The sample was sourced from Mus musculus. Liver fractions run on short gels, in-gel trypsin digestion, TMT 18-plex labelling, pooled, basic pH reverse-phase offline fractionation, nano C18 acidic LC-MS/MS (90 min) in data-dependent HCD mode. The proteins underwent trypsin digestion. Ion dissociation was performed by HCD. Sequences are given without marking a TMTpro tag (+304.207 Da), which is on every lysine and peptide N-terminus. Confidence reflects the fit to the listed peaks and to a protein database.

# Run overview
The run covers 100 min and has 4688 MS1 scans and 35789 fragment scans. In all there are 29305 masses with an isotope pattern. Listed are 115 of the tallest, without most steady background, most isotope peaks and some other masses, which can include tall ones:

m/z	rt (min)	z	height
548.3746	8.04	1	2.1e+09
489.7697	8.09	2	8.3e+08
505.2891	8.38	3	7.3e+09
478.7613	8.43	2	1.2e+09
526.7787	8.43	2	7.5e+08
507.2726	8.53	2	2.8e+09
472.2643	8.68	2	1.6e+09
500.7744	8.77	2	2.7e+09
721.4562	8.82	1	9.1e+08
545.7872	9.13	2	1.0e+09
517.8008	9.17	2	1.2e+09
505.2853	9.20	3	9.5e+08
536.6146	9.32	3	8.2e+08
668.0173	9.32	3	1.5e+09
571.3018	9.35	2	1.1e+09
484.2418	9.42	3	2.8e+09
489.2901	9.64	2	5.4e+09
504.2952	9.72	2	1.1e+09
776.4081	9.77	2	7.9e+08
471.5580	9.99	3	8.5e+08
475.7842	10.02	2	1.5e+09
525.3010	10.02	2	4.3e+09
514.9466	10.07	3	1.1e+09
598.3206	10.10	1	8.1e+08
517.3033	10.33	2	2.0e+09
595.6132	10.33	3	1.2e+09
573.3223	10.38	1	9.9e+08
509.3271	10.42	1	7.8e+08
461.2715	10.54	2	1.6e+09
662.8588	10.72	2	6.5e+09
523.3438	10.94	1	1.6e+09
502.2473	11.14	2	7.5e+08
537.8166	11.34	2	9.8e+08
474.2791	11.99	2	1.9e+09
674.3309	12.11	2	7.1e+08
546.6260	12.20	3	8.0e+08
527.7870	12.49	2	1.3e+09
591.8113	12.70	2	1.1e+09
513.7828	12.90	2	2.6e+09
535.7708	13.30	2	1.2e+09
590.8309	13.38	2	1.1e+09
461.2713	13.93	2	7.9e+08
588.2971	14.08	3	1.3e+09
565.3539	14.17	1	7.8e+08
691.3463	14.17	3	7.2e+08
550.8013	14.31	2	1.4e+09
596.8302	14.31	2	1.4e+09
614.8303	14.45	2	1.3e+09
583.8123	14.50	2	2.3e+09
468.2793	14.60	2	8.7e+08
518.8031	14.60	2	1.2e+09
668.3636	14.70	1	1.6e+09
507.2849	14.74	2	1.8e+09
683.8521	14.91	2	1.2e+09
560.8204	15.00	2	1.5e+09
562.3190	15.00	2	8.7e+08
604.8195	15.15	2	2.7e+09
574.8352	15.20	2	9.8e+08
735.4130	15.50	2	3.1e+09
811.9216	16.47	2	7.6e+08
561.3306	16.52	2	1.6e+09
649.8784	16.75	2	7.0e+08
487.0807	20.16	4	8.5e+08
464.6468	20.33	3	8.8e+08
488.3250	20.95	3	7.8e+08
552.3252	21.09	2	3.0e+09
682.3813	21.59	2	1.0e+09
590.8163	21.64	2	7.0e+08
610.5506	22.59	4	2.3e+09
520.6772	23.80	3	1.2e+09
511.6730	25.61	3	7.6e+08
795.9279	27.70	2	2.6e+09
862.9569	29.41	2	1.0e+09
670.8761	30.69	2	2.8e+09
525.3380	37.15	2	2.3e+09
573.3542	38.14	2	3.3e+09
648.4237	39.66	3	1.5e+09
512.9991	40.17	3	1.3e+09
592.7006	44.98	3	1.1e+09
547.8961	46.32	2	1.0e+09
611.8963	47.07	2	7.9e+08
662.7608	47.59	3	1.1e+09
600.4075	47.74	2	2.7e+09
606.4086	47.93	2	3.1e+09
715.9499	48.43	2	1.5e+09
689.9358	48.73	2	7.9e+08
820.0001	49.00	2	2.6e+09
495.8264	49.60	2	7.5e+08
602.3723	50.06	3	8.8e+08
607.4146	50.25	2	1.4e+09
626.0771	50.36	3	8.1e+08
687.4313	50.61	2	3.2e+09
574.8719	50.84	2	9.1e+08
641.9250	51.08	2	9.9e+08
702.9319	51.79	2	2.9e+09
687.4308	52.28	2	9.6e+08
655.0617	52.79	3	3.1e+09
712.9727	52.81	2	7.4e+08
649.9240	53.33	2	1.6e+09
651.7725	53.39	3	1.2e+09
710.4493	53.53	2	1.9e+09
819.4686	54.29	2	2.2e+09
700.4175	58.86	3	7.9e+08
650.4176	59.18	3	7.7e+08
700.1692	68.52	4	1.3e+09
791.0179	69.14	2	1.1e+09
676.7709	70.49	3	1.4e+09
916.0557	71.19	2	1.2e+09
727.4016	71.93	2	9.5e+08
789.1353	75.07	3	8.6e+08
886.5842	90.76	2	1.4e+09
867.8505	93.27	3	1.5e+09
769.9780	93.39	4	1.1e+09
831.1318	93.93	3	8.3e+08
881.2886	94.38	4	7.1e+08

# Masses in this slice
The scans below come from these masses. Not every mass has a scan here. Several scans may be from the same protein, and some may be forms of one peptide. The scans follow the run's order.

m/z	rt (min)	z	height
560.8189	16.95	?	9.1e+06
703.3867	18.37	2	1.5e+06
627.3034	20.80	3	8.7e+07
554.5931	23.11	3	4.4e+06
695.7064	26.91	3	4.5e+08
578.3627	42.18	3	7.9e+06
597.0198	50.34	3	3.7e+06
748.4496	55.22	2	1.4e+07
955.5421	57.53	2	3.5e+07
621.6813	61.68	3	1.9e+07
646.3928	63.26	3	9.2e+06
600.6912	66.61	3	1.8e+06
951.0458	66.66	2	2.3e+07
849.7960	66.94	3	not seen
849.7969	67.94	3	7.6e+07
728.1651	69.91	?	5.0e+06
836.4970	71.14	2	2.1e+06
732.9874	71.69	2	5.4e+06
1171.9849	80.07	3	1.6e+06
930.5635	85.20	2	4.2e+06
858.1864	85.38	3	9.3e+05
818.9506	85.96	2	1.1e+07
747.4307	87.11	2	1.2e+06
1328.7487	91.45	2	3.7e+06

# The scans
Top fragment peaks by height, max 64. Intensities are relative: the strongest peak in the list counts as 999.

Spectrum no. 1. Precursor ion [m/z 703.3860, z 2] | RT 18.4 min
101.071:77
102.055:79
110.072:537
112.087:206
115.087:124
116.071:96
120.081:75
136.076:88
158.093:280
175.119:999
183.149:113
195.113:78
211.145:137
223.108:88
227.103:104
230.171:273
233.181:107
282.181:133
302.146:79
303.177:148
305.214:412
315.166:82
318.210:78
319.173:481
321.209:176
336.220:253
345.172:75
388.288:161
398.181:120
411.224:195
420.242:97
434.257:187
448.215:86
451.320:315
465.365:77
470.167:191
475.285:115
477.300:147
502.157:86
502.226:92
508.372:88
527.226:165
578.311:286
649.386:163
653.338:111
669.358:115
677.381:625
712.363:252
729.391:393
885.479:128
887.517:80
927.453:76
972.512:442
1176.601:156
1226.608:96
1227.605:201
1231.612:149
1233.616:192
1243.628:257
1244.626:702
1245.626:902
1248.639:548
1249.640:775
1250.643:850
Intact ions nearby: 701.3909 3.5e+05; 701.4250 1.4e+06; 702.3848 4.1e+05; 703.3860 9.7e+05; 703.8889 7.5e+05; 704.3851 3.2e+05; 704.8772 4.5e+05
Peptide: ESGVPLAEGSR (prob. 99%)
Source protein: Protein WWC2 (Wwc2, Q6NXJ0)
Peak assignments: imm E = 102.055, imm R-NH3 = 112.087, y1-NH3 = 158.093, y1 = 175.119, int(PLA) = 282.181, y3-NH3 = 302.146, cleaved tag = 305.214, y3 = 319.173, int(PLAE) = 411.224, b1 = 434.257, y4 = 448.215, y5-NH3 = 502.226, b3 = 578.311, a4 = 649.386, b4 = 677.381, y7-NH3 = 712.363, y7 = 729.391, y9 = 885.479, b6 = 887.517, y10 = 972.512

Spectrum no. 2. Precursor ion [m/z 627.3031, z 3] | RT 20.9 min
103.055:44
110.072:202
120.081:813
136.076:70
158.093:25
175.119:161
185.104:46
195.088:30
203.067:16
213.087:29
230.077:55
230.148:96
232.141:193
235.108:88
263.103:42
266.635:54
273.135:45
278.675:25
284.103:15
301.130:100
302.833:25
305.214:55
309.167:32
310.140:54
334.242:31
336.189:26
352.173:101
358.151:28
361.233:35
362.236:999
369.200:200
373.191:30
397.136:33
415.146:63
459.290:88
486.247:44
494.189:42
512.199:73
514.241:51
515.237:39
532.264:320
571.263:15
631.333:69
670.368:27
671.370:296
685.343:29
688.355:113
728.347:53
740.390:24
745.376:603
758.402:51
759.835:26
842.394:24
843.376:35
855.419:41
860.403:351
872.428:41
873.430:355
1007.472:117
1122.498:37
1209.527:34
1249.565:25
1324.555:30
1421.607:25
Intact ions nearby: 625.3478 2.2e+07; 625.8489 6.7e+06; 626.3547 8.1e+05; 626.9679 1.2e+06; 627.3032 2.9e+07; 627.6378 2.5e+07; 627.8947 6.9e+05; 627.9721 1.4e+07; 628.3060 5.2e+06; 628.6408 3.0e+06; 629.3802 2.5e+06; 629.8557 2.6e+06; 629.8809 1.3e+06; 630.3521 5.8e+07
Peptide: GPPDSDFDGGVYHGR (prob. 99%)
Source protein: Ubiquitin-conjugating enzyme E2 J1 (Ube2j1, Q9JJZ4)
Peak assignments: imm H = 110.072, imm F = 120.081, imm Y = 136.076, y1-NH3 = 158.093, y1 = 175.119, y3++ = 185.104, int(HG) = 195.088, int(DS) = 203.067, int(PD) = 213.087, int(DGG) = 230.077, y2 = 232.141, int(DF-CO) = 235.108, int(DF) = 263.103, y4++ = 266.635, int(YH-CO) = 273.135, int(YH) = 301.130, cleaved tag = 305.214, int(PPD) = 310.140, a1 = 334.242, y3-NH3 = 352.173, int(YHG) = 358.151, b1 = 362.236, y3 = 369.200, y7++ = 373.191, int(PDSD) = 415.146, b2 = 459.290, int(PPDSD) = 512.199, y4-NH3 = 515.237, y4 = 532.264, y5 = 631.333, b4 = 671.370, y6 = 688.355, y7-NH3 = 728.347, b5-H2O = 740.390, y7 = 745.376, b5 = 758.402, y14++ = 759.835, y8-H2O = 842.394, y8-NH3 = 843.376, b6-H2O = 855.419, y8 = 860.403, b6 = 873.430, y9 = 1007.472, y10 = 1122.498, y11 = 1209.527, b10 = 1249.565, y12 = 1324.555, y13 = 1421.607

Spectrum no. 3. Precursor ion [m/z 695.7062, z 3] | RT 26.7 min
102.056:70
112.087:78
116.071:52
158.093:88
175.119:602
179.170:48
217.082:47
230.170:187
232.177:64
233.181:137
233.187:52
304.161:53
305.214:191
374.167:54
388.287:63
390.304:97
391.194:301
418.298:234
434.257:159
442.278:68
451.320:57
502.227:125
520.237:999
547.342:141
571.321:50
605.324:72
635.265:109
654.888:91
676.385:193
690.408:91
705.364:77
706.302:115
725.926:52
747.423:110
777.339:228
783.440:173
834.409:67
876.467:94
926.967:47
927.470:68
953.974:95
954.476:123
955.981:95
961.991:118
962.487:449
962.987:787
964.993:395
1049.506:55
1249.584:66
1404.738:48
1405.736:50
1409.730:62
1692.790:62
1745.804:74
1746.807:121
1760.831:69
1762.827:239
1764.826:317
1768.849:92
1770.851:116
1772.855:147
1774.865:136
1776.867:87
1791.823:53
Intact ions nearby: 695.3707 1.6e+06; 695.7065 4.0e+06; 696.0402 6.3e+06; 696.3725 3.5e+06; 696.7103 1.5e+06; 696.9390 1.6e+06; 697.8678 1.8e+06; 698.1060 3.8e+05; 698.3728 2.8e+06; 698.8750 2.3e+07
Peptide: LEEAEKAADESER (prob. 99%)
Source protein: Tropomyosin beta chain (Tpm2, P58774) (or a close relative)
Peak assignments: imm E = 102.056, imm R-NH3 = 112.087, y1-NH3 = 158.093, y1 = 175.119, int(ES) = 217.082, y2 = 304.161, cleaved tag = 305.214, y3-NH3 = 374.167, a1 = 390.304, y3 = 391.194, b1 = 418.298, y4-H2O = 502.227, y4 = 520.237, b2 = 547.342, y8++ = 605.324, y5 = 635.265, b6++ = 654.888, b3 = 676.385, b7++ = 690.408, y10++ = 705.364, y6 = 706.302, b8++ = 725.926, b4 = 747.423, y7 = 777.339, b9++ = 783.440, y12++ = 834.409, b5 = 876.467, y10 = 1409.730

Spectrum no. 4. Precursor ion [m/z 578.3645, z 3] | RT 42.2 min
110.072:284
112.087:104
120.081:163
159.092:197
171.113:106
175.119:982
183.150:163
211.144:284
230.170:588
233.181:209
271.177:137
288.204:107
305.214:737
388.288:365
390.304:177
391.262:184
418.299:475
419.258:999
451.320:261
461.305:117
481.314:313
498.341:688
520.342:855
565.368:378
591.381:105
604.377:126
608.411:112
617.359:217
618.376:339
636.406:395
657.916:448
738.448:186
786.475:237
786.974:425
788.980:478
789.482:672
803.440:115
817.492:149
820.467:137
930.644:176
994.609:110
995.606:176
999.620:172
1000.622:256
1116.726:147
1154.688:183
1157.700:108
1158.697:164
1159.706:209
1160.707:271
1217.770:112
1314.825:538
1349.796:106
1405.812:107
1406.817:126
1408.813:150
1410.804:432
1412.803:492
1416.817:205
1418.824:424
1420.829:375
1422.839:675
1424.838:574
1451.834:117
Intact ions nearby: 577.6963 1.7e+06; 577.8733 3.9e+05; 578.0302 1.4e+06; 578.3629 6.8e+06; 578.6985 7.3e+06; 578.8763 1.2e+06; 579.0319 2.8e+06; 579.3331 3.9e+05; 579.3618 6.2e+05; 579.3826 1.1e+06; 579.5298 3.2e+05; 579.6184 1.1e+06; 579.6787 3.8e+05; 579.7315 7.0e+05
Peptide: NPTWKPLIR (prob. 99%)
Source protein: HEAT repeat-containing protein 3 (Heatr3, Q8BQM4)
Peak assignments: imm R-NH3 = 112.087, imm W = 159.092, y1 = 175.119, y2-NH3 = 271.177, y2 = 288.204, cleaved tag = 305.214, a1 = 391.262, b1 = 419.258, y4-NH3 = 481.314, y4 = 498.341, b3 = 617.359, b5++ = 618.376, y8++ = 657.916, b4 = 803.440, int(PTWK) = 817.492, y5 = 930.644, y6 = 1116.726, y7 = 1217.770, y8 = 1314.825

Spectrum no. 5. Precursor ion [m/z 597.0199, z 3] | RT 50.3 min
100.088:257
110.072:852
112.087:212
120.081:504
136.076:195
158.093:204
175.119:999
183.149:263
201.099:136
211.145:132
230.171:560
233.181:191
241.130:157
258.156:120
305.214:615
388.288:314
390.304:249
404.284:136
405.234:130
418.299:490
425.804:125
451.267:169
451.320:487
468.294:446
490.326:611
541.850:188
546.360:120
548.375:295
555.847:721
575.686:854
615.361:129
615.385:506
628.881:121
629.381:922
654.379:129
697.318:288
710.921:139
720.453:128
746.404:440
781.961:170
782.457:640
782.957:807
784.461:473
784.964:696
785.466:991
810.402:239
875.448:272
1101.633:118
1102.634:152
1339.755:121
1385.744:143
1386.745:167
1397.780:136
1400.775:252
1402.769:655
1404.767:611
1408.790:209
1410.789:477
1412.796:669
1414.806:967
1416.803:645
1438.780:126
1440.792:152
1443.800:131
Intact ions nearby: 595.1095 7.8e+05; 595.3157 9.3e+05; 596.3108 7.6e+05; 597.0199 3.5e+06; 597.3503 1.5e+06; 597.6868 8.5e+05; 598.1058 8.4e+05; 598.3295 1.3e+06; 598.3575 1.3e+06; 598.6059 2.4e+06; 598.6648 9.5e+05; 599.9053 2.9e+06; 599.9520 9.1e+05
Peptide: LKEMFPIM[+15.9949]R (prob. 98%)
Source protein: Cytochrome P450 3A25 (Cyp3a25, O09158)
Peak assignments: imm R-NH3 = 112.087, imm F = 120.081, y1-NH3 = 158.093, y1 = 175.119, y2-CH4SO = 258.156, cleaved tag = 305.214, a1 = 390.304, b1 = 418.299, b2++ = 425.804, y4-CH4SO = 468.294, b3++ = 490.326, b4++ = 555.847, prec-CH4SO+++ = 575.686, y5-CH4SO = 615.361, b5++ = 629.381, y6-CH4SO = 746.404, y6 = 810.402, y7-CH4SO = 875.448

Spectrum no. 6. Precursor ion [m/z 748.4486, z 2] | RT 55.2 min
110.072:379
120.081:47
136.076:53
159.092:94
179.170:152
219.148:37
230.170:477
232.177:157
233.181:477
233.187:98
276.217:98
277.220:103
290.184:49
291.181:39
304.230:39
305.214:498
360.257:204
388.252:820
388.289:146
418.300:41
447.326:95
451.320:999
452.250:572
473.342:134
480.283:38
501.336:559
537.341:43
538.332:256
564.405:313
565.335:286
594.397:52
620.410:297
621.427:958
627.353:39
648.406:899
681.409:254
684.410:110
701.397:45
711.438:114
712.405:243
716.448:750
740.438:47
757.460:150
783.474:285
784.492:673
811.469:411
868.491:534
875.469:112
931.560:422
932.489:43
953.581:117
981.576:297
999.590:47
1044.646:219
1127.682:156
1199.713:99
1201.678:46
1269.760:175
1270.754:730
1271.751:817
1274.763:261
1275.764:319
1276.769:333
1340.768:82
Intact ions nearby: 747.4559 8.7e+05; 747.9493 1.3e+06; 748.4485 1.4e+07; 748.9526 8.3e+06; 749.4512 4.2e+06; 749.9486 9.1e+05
Peptide: M[+15.9949]LFYGLK (prob. 99%)
Source protein: Long-chain fatty acid transport protein 5 (Slc27a5, Q4LDG0)
Peak assignments: imm F = 120.081, imm Y = 136.076, cleaved tag = 305.214, y1 = 451.320, b1 = 452.250, b2-CH4SO = 501.336, a2 = 537.341, y2 = 564.405, b2 = 565.335, y3 = 621.427, b3-CH4SO = 648.406, a3 = 684.410, b3 = 712.405, prec-CH4SO++ = 716.448, y4 = 784.492, b4-CH4SO = 811.469, b5-CH4SO = 868.491, b4 = 875.469, y5 = 931.560, b5 = 932.489, b6-CH4SO = 981.576, y6 = 1044.646

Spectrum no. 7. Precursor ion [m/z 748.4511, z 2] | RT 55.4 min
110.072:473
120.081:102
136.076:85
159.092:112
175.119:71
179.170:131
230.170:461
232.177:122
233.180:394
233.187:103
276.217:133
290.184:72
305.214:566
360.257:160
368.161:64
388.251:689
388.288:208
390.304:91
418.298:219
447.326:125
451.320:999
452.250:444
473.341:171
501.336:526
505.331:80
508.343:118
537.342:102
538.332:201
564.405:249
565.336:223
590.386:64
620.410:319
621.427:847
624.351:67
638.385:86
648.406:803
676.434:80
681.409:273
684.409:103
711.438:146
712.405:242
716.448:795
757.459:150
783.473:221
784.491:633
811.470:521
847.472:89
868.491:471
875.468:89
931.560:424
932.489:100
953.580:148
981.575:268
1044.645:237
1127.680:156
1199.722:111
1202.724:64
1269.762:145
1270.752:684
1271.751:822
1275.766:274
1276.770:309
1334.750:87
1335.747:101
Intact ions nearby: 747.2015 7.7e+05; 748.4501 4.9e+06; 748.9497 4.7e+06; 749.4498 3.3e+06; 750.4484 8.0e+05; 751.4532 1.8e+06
The same precursor as scan 6 and at about the same time. Shared peaks include scan 6's b4, b5, y1, y2, y3, y4, y5 and y6.
Peptide: M[+15.9949]LFYGLK (prob. 99%)
Source protein: Long-chain fatty acid transport protein 5 (Slc27a5, Q4LDG0)
Peak assignments: imm F = 120.081, imm Y = 136.076, cleaved tag = 305.214, int(FYG) = 368.161, y1 = 451.320, b1 = 452.250, b2-CH4SO = 501.336, a2 = 537.342, y2 = 564.405, b2 = 565.336, y3 = 621.427, b3-CH4SO = 648.406, a3 = 684.409, b3 = 712.405, prec-CH4SO++ = 716.448, y4 = 784.491, b4-CH4SO = 811.470, a4 = 847.472, b5-CH4SO = 868.491, b4 = 875.468, y5 = 931.560, b5 = 932.489, b6-CH4SO = 981.575, y6 = 1044.645

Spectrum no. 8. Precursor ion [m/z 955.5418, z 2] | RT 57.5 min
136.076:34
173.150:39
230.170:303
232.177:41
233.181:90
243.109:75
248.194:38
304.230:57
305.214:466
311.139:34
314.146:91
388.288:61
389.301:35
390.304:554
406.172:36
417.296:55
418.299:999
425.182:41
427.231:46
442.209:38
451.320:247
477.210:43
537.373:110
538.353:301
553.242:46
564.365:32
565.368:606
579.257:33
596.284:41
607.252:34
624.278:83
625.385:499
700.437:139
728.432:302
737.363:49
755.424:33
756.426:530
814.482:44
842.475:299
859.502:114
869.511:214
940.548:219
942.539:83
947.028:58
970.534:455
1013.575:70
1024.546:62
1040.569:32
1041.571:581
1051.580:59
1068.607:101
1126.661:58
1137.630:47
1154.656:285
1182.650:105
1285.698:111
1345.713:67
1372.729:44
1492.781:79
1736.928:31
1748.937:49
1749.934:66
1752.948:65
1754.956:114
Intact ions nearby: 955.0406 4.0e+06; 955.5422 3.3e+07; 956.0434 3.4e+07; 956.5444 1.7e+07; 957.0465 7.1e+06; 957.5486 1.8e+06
Peptide: IFYNQAIMSSK (prob. 99%)
Source protein: Methylcrotonoyl-CoA carboxylase beta chain, mitochondrial (Mccc2, Q3ULD5)
Peak assignments: imm Y = 136.076, int(NQ) = 243.109, cleaved tag = 305.214, int(FY) = 311.139, int(NQA) = 314.146, a1 = 390.304, int(YNQ) = 406.172, b1 = 418.299, int(FYN) = 425.182, int(NQAI) = 427.231, y1 = 451.320, int(YNQA) = 477.210, a2 = 537.373, y2 = 538.353, int(FYNQ) = 553.242, b2 = 565.368, y3 = 625.385, a3 = 700.437, b3 = 728.432, y4 = 756.426, a4 = 814.482, b4 = 842.475, y5 = 869.511, y6 = 940.548, a5 = 942.539, prec-NH3++ = 947.028, b5 = 970.534, a6 = 1013.575, b6-NH3 = 1024.546, b6 = 1041.571, y7-NH3 = 1051.580, y7 = 1068.607, a7 = 1126.661, b7-NH3 = 1137.630, b7 = 1154.656, y8 = 1182.650, b8 = 1285.698, y9 = 1345.713, b9 = 1372.729, y10 = 1492.781

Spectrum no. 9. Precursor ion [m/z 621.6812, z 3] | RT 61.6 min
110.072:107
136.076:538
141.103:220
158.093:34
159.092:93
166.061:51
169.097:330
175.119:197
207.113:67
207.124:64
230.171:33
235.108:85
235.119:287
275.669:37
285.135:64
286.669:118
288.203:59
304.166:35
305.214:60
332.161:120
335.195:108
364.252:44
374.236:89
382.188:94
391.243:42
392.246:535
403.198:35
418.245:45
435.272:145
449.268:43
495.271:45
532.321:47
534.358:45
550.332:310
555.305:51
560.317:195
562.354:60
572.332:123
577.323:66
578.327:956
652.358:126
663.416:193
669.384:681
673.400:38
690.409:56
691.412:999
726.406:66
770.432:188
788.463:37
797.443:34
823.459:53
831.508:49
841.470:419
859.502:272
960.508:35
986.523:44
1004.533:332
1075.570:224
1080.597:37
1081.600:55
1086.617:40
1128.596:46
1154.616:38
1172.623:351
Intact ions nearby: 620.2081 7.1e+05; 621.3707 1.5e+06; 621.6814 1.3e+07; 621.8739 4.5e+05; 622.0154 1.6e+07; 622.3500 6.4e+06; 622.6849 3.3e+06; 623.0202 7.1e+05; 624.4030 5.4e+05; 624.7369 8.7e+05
Peptide: SWLPAYATPHFIR (prob. 99%)
Source protein: Long-chain fatty acid transport protein 5 (Slc27a5, Q4LDG0)
Peak assignments: imm H = 110.072, imm Y = 136.076, int(PA-CO) = 141.103, y1-NH3 = 158.093, imm W = 159.092, int(PA) = 169.097, y1 = 175.119, int(AY-CO) = 207.113, int(PH-CO) = 207.124, int(AY) = 235.108, int(PH) = 235.119, int(HF) = 285.135, y4++ = 286.669, y2 = 288.203, cleaved tag = 305.214, int(PAY) = 332.161, y5++ = 335.195, a1 = 364.252, int(PHF) = 382.188, b1 = 392.246, int(PAYA) = 403.198, y3-NH3 = 418.245, y3 = 435.272, int(PHFI) = 495.271, a2 = 550.332, y4-NH3 = 555.305, b2-H2O = 560.317, y4 = 572.332, b2 = 578.327, y5-NH3 = 652.358, a3 = 663.416, y5 = 669.384, b3-H2O = 673.400, b3 = 691.412, y6 = 770.432, b4 = 788.463, y7-H2O = 823.459, a5 = 831.508, y7 = 841.470, b5 = 859.502, y8-H2O = 986.523, y8 = 1004.533, y9 = 1075.570, y10-H2O = 1154.616, y10 = 1172.623

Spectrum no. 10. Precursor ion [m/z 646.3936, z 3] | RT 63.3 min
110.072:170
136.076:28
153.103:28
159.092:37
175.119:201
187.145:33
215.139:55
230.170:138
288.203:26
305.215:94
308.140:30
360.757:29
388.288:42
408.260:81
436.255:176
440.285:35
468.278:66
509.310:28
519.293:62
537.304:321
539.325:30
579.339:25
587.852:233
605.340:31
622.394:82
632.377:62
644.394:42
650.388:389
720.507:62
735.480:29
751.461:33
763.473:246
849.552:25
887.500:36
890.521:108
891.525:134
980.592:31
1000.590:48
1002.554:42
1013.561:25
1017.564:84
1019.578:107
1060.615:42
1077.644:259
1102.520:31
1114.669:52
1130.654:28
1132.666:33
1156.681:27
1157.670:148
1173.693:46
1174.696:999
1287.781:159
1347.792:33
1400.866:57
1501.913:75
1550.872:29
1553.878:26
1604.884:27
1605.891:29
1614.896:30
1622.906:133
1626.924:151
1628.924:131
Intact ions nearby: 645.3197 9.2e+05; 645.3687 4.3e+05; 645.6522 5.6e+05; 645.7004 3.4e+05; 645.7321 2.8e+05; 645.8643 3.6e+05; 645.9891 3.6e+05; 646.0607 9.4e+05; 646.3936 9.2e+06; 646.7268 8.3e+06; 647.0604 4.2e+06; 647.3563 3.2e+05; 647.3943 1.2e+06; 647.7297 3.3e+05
Peptide: MTILPPMEKLR (prob. 99%)
Source protein: Alanine aminotransferase 1 (Gpt, Q8QZR5)
Peak assignments: y1 = 175.119, int(TI-CO) = 187.145, int(TI) = 215.139, y2 = 288.203, cleaved tag = 305.215, y3++ = 360.757, a1 = 408.260, b1 = 436.255, a2 = 509.310, b2-H2O = 519.293, b2 = 537.304, y6++ = 539.325, y7-NH3++ = 579.339, y7++ = 587.852, a3 = 622.394, b3-H2O = 632.377, y8++ = 644.394, b3 = 650.388, y3 = 720.507, a4 = 735.480, y10++ = 751.461, b4 = 763.473, y4 = 849.552, int(PPMEK) = 887.500, y5 = 980.592, int(PPMEKL) = 1000.590, y6-NH3 = 1060.615, y6 = 1077.644, y7-H2O = 1156.681, y7-NH3 = 1157.670, y7 = 1174.696, y8 = 1287.781, y9 = 1400.866, y10 = 1501.913

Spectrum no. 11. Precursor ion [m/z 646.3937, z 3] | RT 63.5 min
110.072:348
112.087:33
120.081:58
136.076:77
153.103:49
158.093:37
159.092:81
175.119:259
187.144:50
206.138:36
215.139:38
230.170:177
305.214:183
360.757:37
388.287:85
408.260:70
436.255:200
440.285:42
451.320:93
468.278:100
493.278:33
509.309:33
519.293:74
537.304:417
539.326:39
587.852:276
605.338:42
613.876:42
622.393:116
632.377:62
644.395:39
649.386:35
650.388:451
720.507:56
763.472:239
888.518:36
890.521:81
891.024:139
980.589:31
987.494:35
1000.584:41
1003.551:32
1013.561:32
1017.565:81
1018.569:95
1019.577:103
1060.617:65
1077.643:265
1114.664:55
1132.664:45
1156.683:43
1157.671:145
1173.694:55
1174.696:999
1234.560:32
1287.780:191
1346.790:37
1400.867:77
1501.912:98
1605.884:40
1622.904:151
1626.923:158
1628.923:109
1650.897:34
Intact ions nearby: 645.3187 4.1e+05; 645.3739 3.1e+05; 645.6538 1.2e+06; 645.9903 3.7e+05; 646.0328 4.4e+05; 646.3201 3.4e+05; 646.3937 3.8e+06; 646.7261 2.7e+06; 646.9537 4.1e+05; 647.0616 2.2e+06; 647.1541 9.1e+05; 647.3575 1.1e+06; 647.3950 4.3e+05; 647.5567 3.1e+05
The same precursor as scan 10 and at about the same time. Shared peaks include scan 10's y6, y6++, y7, y7++, y8, y8++, y9 and y10.
Peptide: MTILPPMEKLR (prob. 99%)
Source protein: Alanine aminotransferase 1 (Gpt, Q8QZR5)
Peak assignments: imm R-NH3 = 112.087, y1-NH3 = 158.093, y1 = 175.119, int(TI-CO) = 187.144, int(TI) = 215.139, cleaved tag = 305.214, y3++ = 360.757, a1 = 408.260, b1 = 436.255, a2 = 509.309, b2-H2O = 519.293, b2 = 537.304, y6++ = 539.326, y7++ = 587.852, a3 = 622.393, b3-H2O = 632.377, y8++ = 644.395, b3 = 650.388, y3 = 720.507, b4 = 763.472, y5 = 980.589, int(PPMEKL) = 1000.584, y6-NH3 = 1060.617, y6 = 1077.643, y7-H2O = 1156.683, y7-NH3 = 1157.671, y7 = 1174.696, y8 = 1287.780, y9 = 1400.867, y10 = 1501.912

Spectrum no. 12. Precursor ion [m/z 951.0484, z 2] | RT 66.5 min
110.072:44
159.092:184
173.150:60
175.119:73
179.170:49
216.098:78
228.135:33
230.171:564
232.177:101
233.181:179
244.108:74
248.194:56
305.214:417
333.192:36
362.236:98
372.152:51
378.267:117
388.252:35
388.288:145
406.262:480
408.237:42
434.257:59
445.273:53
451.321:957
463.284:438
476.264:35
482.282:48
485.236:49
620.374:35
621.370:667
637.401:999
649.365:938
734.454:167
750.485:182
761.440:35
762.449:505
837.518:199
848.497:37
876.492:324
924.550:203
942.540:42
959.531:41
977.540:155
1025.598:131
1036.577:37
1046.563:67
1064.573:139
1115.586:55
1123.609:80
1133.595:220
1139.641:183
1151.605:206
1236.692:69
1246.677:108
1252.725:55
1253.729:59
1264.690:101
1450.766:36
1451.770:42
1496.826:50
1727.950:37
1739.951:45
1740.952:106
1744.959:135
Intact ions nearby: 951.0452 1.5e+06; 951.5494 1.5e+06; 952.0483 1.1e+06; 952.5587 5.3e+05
Peptide: TGWINTSSIWK (prob. 99%)
Source protein: Isoleucine--tRNA ligase, mitochondrial (Iars2, Q8BIJ6)
Peak assignments: imm W = 159.092, int(NT) = 216.098, int(IN) = 228.135, int(GW) = 244.108, cleaved tag = 305.214, a1 = 378.267, b1 = 406.262, b2-H2O = 445.273, y1 = 451.321, b2 = 463.284, y2-NH3 = 620.374, a3 = 621.370, y2 = 637.401, b3 = 649.365, a4 = 734.454, y3 = 750.485, b4 = 762.449, y4 = 837.518, a5 = 848.497, b5 = 876.492, y5 = 924.550, prec-NH3++ = 942.540, b6-H2O = 959.531, b6 = 977.540, y6 = 1025.598, a7 = 1036.577, b7-H2O = 1046.563, b7 = 1064.573, a8 = 1123.609, b8-H2O = 1133.595, y7 = 1139.641, b8 = 1151.605, a9 = 1236.692, b9-H2O = 1246.677, y8 = 1252.725, y8 isotope = 1253.729, b9 = 1264.690, b10 = 1450.766, b10 isotope = 1451.770

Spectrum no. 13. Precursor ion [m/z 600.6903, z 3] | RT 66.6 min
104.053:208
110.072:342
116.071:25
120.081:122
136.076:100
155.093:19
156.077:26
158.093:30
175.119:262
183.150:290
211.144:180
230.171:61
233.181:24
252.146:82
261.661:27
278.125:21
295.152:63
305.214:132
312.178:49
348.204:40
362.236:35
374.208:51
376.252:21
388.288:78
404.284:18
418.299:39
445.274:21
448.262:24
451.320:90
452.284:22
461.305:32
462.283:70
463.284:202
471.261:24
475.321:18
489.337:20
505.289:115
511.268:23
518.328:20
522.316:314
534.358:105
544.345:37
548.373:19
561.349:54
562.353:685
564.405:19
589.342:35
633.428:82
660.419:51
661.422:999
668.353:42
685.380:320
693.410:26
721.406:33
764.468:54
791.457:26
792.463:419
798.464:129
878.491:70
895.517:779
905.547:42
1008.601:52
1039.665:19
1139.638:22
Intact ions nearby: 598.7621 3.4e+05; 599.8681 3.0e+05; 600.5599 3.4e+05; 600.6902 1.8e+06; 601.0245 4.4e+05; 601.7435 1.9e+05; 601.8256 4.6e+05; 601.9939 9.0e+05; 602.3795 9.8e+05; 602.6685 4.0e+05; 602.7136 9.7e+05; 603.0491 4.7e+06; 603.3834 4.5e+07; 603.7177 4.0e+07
Peptide: GTVVMIPIYPLHR (prob. 99%)
Source protein: Cytochrome P450 3A25 (Cyp3a25, O09158)
Peak assignments: imm M = 104.053, imm H = 110.072, imm Y = 136.076, y1-NH3 = 158.093, y1 = 175.119, int(IP-CO) = 183.150, int(IP) = 211.144, y4++ = 261.661, y2-NH3 = 295.152, cleaved tag = 305.214, y2 = 312.178, int(PLH) = 348.204, b1 = 362.236, int(PIY) = 374.208, b2-H2O = 445.274, y7++ = 448.262, b2 = 463.284, int(PIYP) = 471.261, y4-NH3 = 505.289, int(YPLH) = 511.268, y4 = 522.316, a3 = 534.358, b3-H2O = 544.345, b3 = 562.353, a4 = 633.428, b4 = 661.422, y5-NH3 = 668.353, y5 = 685.380, int(PIYPLH) = 721.406, a5 = 764.468, b5 = 792.463, y6 = 798.464, y7-NH3 = 878.491, y7 = 895.517, b6 = 905.547, y8 = 1008.601, y9 = 1139.638

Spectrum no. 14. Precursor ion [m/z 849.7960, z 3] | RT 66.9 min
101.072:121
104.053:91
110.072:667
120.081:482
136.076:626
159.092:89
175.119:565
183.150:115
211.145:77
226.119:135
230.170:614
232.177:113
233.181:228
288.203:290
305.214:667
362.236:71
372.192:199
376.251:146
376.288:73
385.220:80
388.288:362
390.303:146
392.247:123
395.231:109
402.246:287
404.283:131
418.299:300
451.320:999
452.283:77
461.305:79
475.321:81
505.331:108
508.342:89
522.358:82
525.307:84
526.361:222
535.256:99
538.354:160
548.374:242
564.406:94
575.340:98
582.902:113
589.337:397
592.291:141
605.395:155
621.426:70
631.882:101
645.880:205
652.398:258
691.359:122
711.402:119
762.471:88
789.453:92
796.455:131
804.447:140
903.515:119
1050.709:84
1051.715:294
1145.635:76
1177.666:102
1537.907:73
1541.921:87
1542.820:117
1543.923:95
Peptide: NRVDFLQLMMNTQNSK (prob. 99%)
Source protein: Cytochrome P450 3A25 (Cyp3a25, O09158)
Peak assignments: imm Q = 101.072, imm M = 104.053, imm F = 120.081, cleaved tag = 305.214, b4++ = 395.231, y1 = 451.320, b6++ = 525.307, y2 = 538.354, b7++ = 589.337, b8++ = 645.880, y3 = 652.398, b9++ = 711.402, b4 = 789.453, b7 = 1177.666

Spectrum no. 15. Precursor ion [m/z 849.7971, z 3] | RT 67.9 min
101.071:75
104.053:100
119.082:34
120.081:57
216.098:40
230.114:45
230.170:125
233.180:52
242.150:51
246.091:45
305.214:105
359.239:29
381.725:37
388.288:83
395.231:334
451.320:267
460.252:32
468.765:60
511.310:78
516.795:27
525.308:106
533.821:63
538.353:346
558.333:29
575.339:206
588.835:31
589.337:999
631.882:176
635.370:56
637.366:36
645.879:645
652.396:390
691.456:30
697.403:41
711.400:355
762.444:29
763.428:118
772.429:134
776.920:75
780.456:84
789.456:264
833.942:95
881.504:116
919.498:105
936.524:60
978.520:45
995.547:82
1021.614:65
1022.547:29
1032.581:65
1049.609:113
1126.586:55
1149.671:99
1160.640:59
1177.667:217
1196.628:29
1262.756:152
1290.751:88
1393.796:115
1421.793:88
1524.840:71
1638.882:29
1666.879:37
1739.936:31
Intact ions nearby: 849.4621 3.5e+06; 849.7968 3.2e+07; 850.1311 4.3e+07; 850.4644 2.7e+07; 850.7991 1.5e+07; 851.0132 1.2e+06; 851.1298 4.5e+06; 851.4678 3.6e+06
The same precursor as scan 14. The peaks in common include scan 14's b6++, b7, b7++, b8++, b9++, y1, y2 and y3.
Peptide: NRVDFLQLMMNTQNSK (prob. 99%)
Source protein: Cytochrome P450 3A25 (Cyp3a25, O09158)
Peak assignments: imm Q = 101.071, imm M = 104.053, imm F = 120.081, int(NT) = 216.098, int(TQ) = 230.114, int(LQ) = 242.150, int(MN) = 246.091, cleaved tag = 305.214, y4-H2O++ = 381.725, b4++ = 395.231, y1 = 451.320, b5-NH3++ = 460.252, b5++ = 468.765, b6-NH3++ = 516.795, b6++ = 525.308, y2 = 538.353, b2-NH3 = 558.333, b7++ = 589.337, y3-NH3 = 635.370, b8-NH3++ = 637.366, b8++ = 645.879, y3 = 652.396, b9++ = 711.400, y4-H2O = 762.444, y4-NH3 = 763.428, b4-NH3 = 772.429, b10++ = 776.920, y4 = 780.456, b4 = 789.456, b11++ = 833.942, y5 = 881.504, b5-NH3 = 919.498, b5 = 936.524, y6-NH3 = 978.520, y6 = 995.547, a6 = 1021.614, b6-NH3 = 1032.581, b6 = 1049.609, y7 = 1126.586, a7 = 1149.671, b7-NH3 = 1160.640, b7 = 1177.667, a8 = 1262.756, b8 = 1290.751, a9 = 1393.796, b9 = 1421.793, a11 = 1638.882, b11 = 1666.879

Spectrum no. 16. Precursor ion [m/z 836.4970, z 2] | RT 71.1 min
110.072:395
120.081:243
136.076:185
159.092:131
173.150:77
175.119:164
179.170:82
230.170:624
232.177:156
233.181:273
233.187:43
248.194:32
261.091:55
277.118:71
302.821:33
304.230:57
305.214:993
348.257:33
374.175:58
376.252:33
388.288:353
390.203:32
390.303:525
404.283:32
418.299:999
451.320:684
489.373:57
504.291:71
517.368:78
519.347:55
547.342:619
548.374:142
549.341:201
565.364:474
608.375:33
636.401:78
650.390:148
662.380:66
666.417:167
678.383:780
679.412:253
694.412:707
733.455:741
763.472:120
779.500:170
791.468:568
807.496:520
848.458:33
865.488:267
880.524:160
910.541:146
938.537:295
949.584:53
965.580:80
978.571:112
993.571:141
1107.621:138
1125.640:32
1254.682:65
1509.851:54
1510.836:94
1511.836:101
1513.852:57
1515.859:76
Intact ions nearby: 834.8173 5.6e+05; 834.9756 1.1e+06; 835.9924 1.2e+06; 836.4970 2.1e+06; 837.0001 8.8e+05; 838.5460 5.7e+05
Peptide: LEFLWNNK (prob. 90%)
Source protein: Lysosomal cholesterol signaling protein (Gpr155, A2AWR3)
Peak assignments: imm F = 120.081, imm W = 159.092, int(EF) = 277.118, cleaved tag = 305.214, int(EFL) = 390.203, a1 = 390.303, b1 = 418.299, y1 = 451.320, a2 = 519.347, b2 = 547.342, y2 = 565.364, y3-NH3 = 662.380, a3 = 666.417, y3 = 679.412, b3 = 694.412, a4 = 779.500, b4 = 807.496, y4-NH3 = 848.458, y4 = 865.488, a5 = 965.580, y5 = 978.571, b5 = 993.571, b6 = 1107.621, y6 = 1125.640, y7 = 1254.682

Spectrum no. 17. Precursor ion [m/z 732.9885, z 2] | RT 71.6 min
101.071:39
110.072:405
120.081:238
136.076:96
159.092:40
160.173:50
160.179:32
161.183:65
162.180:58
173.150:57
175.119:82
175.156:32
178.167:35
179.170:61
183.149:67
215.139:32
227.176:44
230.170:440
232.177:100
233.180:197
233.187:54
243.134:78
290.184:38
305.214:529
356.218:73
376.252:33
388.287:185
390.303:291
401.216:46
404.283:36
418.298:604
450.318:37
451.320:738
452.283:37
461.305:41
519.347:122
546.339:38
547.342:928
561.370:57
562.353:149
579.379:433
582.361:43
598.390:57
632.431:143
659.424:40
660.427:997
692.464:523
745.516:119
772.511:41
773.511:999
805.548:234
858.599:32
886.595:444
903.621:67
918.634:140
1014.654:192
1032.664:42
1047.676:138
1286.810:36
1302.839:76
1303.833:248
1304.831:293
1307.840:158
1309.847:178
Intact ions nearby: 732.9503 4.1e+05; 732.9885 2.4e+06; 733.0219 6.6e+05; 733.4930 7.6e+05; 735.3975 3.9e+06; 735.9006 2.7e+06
Peptide: LELLLQK (prob. 85%); LEILLQK (prob. 15%)
I/L variants: identical fragment masses.
Source protein: Cohesin subunit SA-1 (Stag1, Q9D3E6) (or a close relative)
Peak assignments (best match): imm Q = 101.071, int(EL-CO) = 215.139, int(LL) = 227.176, int(EL) = 243.134, cleaved tag = 305.214, int(ELL) = 356.218, a1 = 390.303, b1 = 418.298, y1 = 451.320, a2 = 519.347, b2 = 547.342, y2-H2O = 561.370, y2-NH3 = 562.353, y2 = 579.379, a3 = 632.431, b3 = 660.427, y3 = 692.464, a4 = 745.516, b4 = 773.511, y4 = 805.548, a5 = 858.599, b5 = 886.595, y5 = 918.634, b6 = 1014.654, y6 = 1047.676

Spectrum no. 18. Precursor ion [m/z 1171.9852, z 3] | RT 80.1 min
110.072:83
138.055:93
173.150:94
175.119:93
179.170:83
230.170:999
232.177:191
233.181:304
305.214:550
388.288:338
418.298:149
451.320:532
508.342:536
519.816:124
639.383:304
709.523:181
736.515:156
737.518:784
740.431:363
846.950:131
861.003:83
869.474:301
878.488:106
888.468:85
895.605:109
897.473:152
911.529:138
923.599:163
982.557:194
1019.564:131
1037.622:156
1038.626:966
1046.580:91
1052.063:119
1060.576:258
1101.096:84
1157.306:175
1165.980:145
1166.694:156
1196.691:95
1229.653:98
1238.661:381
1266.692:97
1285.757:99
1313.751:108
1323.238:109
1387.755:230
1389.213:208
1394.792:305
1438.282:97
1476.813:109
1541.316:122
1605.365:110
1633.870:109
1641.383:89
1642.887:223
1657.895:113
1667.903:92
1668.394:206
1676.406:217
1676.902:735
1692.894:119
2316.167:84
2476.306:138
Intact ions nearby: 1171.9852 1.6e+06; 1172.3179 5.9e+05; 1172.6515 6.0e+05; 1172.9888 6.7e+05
Peptide: KWDQFYSETLGRPTTLIETMGK (prob. 99%)
Source protein: UDP-glucuronosyltransferase (Ugt2b36, Q3UEP4)
Peak assignments: cleaved tag = 305.214, y1 = 451.320, y2 = 508.342, b3++ = 519.816, y3 = 639.383, a1 = 709.523, b1 = 737.518, y4 = 740.431, b8++ = 846.950, y13++ = 861.003, y5 = 869.474, b9-H2O++ = 888.468, a2 = 895.605, b9++ = 897.473, y14++ = 911.529, b2 = 923.599, y6 = 982.557, y16++ = 1019.564, b3 = 1038.626, b12-NH3++ = 1052.063, b12++ = 1060.576, y17++ = 1101.096, prec-H2O+++ = 1165.980, b4 = 1166.694, y8 = 1196.691, y19-H2O++ = 1229.653, y19++ = 1238.661, b16++ = 1266.692, a5 = 1285.757, b5 = 1313.751, b17++ = 1323.238, b18++ = 1387.755, y21++ = 1389.213, y10 = 1394.792, b19++ = 1438.282, b6 = 1476.813, b8 = 1692.894, y19 = 2476.306

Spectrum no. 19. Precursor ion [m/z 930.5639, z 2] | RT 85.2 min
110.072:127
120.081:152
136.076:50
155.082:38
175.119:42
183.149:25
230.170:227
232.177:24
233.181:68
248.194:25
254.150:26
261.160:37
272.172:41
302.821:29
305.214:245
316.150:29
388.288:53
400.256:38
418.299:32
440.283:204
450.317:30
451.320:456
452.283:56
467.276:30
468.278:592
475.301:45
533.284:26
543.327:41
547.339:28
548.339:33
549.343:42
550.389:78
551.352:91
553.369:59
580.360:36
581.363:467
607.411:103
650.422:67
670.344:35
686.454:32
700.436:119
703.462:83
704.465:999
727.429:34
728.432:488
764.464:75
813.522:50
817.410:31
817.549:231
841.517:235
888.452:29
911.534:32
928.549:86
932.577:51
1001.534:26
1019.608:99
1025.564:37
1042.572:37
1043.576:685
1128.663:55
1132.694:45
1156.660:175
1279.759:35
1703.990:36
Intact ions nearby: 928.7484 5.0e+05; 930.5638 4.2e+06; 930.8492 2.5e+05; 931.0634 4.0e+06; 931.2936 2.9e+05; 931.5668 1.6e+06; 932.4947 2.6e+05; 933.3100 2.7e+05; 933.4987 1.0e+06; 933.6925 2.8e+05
Peptide: YLFLSDLPGVK (prob. 99%)
Source protein: ATP synthase subunit s, mitochondrial (Dmac2l, Q9CRA7)
Peak assignments: imm F = 120.081, imm Y = 136.076, int(PG) = 155.082, int(PGV) = 254.150, int(LF) = 261.160, cleaved tag = 305.214, int(LSD) = 316.150, a1 = 440.283, y1 = 451.320, b1 = 468.278, y2 = 550.389, a2 = 553.369, b2 = 581.363, y3 = 607.411, y4-H2O = 686.454, a3 = 700.436, y4 = 704.465, b3 = 728.432, a4 = 813.522, y5 = 817.549, b4 = 841.517, b5 = 928.549, y6 = 932.577, y7 = 1019.608, b6-H2O = 1025.564, b6 = 1043.576, a7 = 1128.663, y8 = 1132.694, b7 = 1156.660, y9 = 1279.759

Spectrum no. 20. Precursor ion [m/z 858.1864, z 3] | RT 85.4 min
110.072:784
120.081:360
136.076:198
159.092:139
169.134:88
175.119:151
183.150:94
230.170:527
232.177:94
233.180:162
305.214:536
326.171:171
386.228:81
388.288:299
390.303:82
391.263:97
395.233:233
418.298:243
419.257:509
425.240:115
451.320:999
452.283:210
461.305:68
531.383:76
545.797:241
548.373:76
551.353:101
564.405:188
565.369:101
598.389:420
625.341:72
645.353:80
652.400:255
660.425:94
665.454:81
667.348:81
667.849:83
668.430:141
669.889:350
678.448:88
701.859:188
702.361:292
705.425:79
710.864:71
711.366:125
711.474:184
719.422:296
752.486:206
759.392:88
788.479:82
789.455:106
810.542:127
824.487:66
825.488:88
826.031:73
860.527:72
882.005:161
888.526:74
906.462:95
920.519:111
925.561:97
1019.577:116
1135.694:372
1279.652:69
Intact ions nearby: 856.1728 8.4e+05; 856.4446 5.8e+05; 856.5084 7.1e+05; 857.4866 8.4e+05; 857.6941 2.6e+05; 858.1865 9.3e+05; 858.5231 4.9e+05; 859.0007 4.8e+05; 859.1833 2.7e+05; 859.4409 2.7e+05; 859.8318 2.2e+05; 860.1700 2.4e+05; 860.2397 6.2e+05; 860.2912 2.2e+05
Peptide: NPENFKVPLDVIFK (prob. 99%)
Source protein: Lysosome-associated membrane glycoprotein 2 (Lamp2, P17047)
Peak assignments: imm F = 120.081, cleaved tag = 305.214, int(PLD) = 326.171, a1 = 391.263, b1 = 419.257, int(VPLD) = 425.240, y1 = 451.320, y2 = 598.389, b3 = 645.353, b6++ = 669.889, y3 = 711.474, b7++ = 719.422, b4 = 759.392, y4 = 810.542, b9++ = 824.487, b10++ = 882.005, b5 = 906.462, int(PENFK) = 920.519, y5 = 925.561, y7 = 1135.694

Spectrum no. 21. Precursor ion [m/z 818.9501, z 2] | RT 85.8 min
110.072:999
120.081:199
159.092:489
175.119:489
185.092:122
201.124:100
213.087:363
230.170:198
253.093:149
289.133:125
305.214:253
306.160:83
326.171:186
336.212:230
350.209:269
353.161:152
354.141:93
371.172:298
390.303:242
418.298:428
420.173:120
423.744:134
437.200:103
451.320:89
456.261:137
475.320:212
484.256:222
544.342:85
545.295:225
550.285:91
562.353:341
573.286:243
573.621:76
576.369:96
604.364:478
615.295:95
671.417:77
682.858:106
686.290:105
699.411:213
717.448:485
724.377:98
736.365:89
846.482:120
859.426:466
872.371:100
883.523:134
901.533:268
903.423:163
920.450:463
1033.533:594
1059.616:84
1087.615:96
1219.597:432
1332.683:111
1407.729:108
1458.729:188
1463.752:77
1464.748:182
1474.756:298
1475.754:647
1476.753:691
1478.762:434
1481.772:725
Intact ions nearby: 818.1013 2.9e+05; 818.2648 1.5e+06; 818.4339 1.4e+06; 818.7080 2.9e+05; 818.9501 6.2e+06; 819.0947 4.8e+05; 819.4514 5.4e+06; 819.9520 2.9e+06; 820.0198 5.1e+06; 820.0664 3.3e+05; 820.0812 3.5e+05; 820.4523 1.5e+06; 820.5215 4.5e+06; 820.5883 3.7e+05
Peptide: LGELPSWIMMR (prob. 99%)
Source protein: ATP synthase F(0) complex subunit f, mitochondrial (Atp5mf, P56135)
Peak assignments: imm W = 159.092, y1 = 175.119, y2-NH3 = 289.133, cleaved tag = 305.214, y2 = 306.160, int(PSW-H2O) = 353.161, int(PSW) = 371.172, a1 = 390.303, b1 = 418.298, y3-NH3 = 420.173, y3 = 437.200, b2 = 475.320, int(LPSW) = 484.256, y4 = 550.285, a3 = 576.369, b3 = 604.364, int(PSWIM) = 615.295, b4 = 717.448, y5 = 736.365, b6-H2O = 883.523, b6 = 901.533, y7-NH3 = 903.423, y7 = 920.450, y8 = 1033.533, a7 = 1059.616, b7 = 1087.615, y10 = 1219.597

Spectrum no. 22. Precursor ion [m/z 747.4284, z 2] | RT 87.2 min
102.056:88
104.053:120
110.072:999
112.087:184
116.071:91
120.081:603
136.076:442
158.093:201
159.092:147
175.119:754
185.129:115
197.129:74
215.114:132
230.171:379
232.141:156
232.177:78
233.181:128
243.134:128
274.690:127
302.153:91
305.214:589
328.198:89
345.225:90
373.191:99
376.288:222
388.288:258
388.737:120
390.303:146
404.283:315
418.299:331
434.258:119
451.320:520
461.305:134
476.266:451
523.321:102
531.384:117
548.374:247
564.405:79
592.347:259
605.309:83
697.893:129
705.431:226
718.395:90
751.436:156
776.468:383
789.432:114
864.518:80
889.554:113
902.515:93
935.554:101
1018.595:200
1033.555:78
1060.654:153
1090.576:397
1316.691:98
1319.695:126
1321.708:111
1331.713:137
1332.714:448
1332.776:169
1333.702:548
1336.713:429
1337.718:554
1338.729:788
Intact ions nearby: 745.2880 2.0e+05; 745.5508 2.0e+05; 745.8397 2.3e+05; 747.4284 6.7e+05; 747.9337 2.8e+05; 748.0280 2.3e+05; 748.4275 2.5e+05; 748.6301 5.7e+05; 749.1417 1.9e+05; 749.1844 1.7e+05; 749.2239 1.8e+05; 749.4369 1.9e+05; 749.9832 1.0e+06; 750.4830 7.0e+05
Peptide: VGMLALEMLGR (prob. 99%)
Source protein: Zinc finger SWIM domain-containing protein 8 (Zswim8, Q3UHH1)
Peak assignments: imm E = 102.056, imm M = 104.053, imm R-NH3 = 112.087, y1-NH3 = 158.093, y1 = 175.119, y2-NH3 = 215.114, y2 = 232.141, int(GML) = 302.153, cleaved tag = 305.214, y3-NH3 = 328.198, y3 = 345.225, int(GMLA) = 373.191, a1 = 376.288, b1 = 404.283, b2 = 461.305, y4 = 476.266, b3 = 592.347, y5 = 605.309, b4 = 705.431, y6 = 718.395, b5 = 776.468, y7 = 789.432, b6 = 889.554, y8 = 902.515, b7 = 1018.595, y9 = 1033.555, y10 = 1090.576

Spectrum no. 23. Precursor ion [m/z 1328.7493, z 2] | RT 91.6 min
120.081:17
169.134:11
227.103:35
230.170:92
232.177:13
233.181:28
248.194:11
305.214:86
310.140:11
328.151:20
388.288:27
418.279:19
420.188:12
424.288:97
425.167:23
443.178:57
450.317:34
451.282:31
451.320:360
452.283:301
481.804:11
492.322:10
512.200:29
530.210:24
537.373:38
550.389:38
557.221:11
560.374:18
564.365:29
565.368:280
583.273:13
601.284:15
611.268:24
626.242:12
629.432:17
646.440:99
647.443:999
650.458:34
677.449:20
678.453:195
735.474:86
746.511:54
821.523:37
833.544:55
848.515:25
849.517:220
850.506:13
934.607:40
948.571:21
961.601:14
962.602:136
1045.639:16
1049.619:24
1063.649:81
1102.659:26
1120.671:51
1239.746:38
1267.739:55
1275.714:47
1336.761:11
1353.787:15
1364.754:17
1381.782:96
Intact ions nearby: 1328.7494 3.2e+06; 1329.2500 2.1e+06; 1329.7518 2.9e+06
Peptide: FLLGNLTGFNPETDSVPVK (prob. 99%)
Source protein: Isoleucine--tRNA ligase, mitochondrial (Iars2, Q8BIJ6)
Peak assignments: imm F = 120.081, int(PE) = 227.103, cleaved tag = 305.214, int(PET-H2O) = 310.140, int(PET) = 328.151, int(TGFN) = 420.188, a1 = 424.288, int(PETD) = 443.178, y1 = 451.320, b1 = 452.283, int(PETDS) = 530.210, a2 = 537.373, y2 = 550.389, b2 = 565.368, y3-H2O = 629.432, y3 = 647.443, a3 = 650.458, b3 = 678.453, b4 = 735.474, y4 = 746.511, a5 = 821.523, y5 = 833.544, b5 = 849.517, a6 = 934.607, y6 = 948.571, b6 = 962.602, b7-H2O = 1045.639, y7 = 1049.619, b7 = 1063.649, b8-H2O = 1102.659, b8 = 1120.671, a9 = 1239.746, b9 = 1267.739, y9 = 1275.714, a10 = 1353.787, b10-NH3 = 1364.754, b10 = 1381.782

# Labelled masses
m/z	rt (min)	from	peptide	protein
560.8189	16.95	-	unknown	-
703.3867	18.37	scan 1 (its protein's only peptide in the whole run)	ESGVPLAEGSR	Wwc2 (rests on one peptide)
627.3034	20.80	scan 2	GPPDSDFDGGVYHGR	Ube2j1
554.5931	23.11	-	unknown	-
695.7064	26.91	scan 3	LEEAEKAADESER	Tpm2 (or a close relative)
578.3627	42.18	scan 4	NPTWKPLIR	Heatr3
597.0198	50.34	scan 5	LKEMFPIM[+15.9949]R	Cyp3a25
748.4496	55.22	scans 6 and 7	M[+15.9949]LFYGLK	Slc27a5
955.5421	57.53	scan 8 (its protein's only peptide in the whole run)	IFYNQAIMSSK	Mccc2 (rests on one peptide)
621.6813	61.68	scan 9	SWLPAYATPHFIR	Slc27a5
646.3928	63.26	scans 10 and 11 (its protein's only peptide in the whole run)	MTILPPMEKLR	Gpt (rests on one peptide)
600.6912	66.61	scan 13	GTVVMIPIYPLHR	Cyp3a25
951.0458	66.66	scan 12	TGWINTSSIWK	Iars2
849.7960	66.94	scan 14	NRVDFLQLMMNTQNSK	Cyp3a25
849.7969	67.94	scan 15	NRVDFLQLMMNTQNSK	Cyp3a25
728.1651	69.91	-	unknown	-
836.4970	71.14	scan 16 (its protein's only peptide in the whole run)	LEFLWNNK	Gpr155 (rests on one peptide)
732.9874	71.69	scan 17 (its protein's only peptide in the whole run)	LELLLQK	Stag1 (or a close relative) (rests on one peptide)
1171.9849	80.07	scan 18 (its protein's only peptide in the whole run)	KWDQFYSETLGRPTTLIETMGK	Ugt2b36 (rests on one peptide)
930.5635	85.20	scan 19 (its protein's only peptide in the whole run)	YLFLSDLPGVK	Dmac2l (rests on one peptide)
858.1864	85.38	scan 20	NPENFKVPLDVIFK	Lamp2
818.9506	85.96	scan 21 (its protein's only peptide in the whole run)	LGELPSWIMMR	Atp5mf (rests on one peptide)
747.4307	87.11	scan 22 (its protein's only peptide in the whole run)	VGMLALEMLGR	Zswim8 (rests on one peptide)
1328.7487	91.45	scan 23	FLLGNLTGFNPETDSVPVK	Iars2

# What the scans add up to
- Scans 5, 13, 14 and 15: 3 peptides of Cytochrome P450 3A25 (Cyp3a25, O09158). These scans cover residues 142-150, 267-282 and 391-403 of its 503 residues.
- Scans 6, 7 and 9: 2 peptides of Long-chain fatty acid transport protein 5 (Slc27a5, Q4LDG0). These scans cover residues 96-102 and 617-629 of its 689 residues.
- Scans 12 and 23: 2 peptides of Isoleucine--tRNA ligase, mitochondrial (Iars2, Q8BIJ6). These scans cover residues 732-750 and 861-871 of its 1012 residues.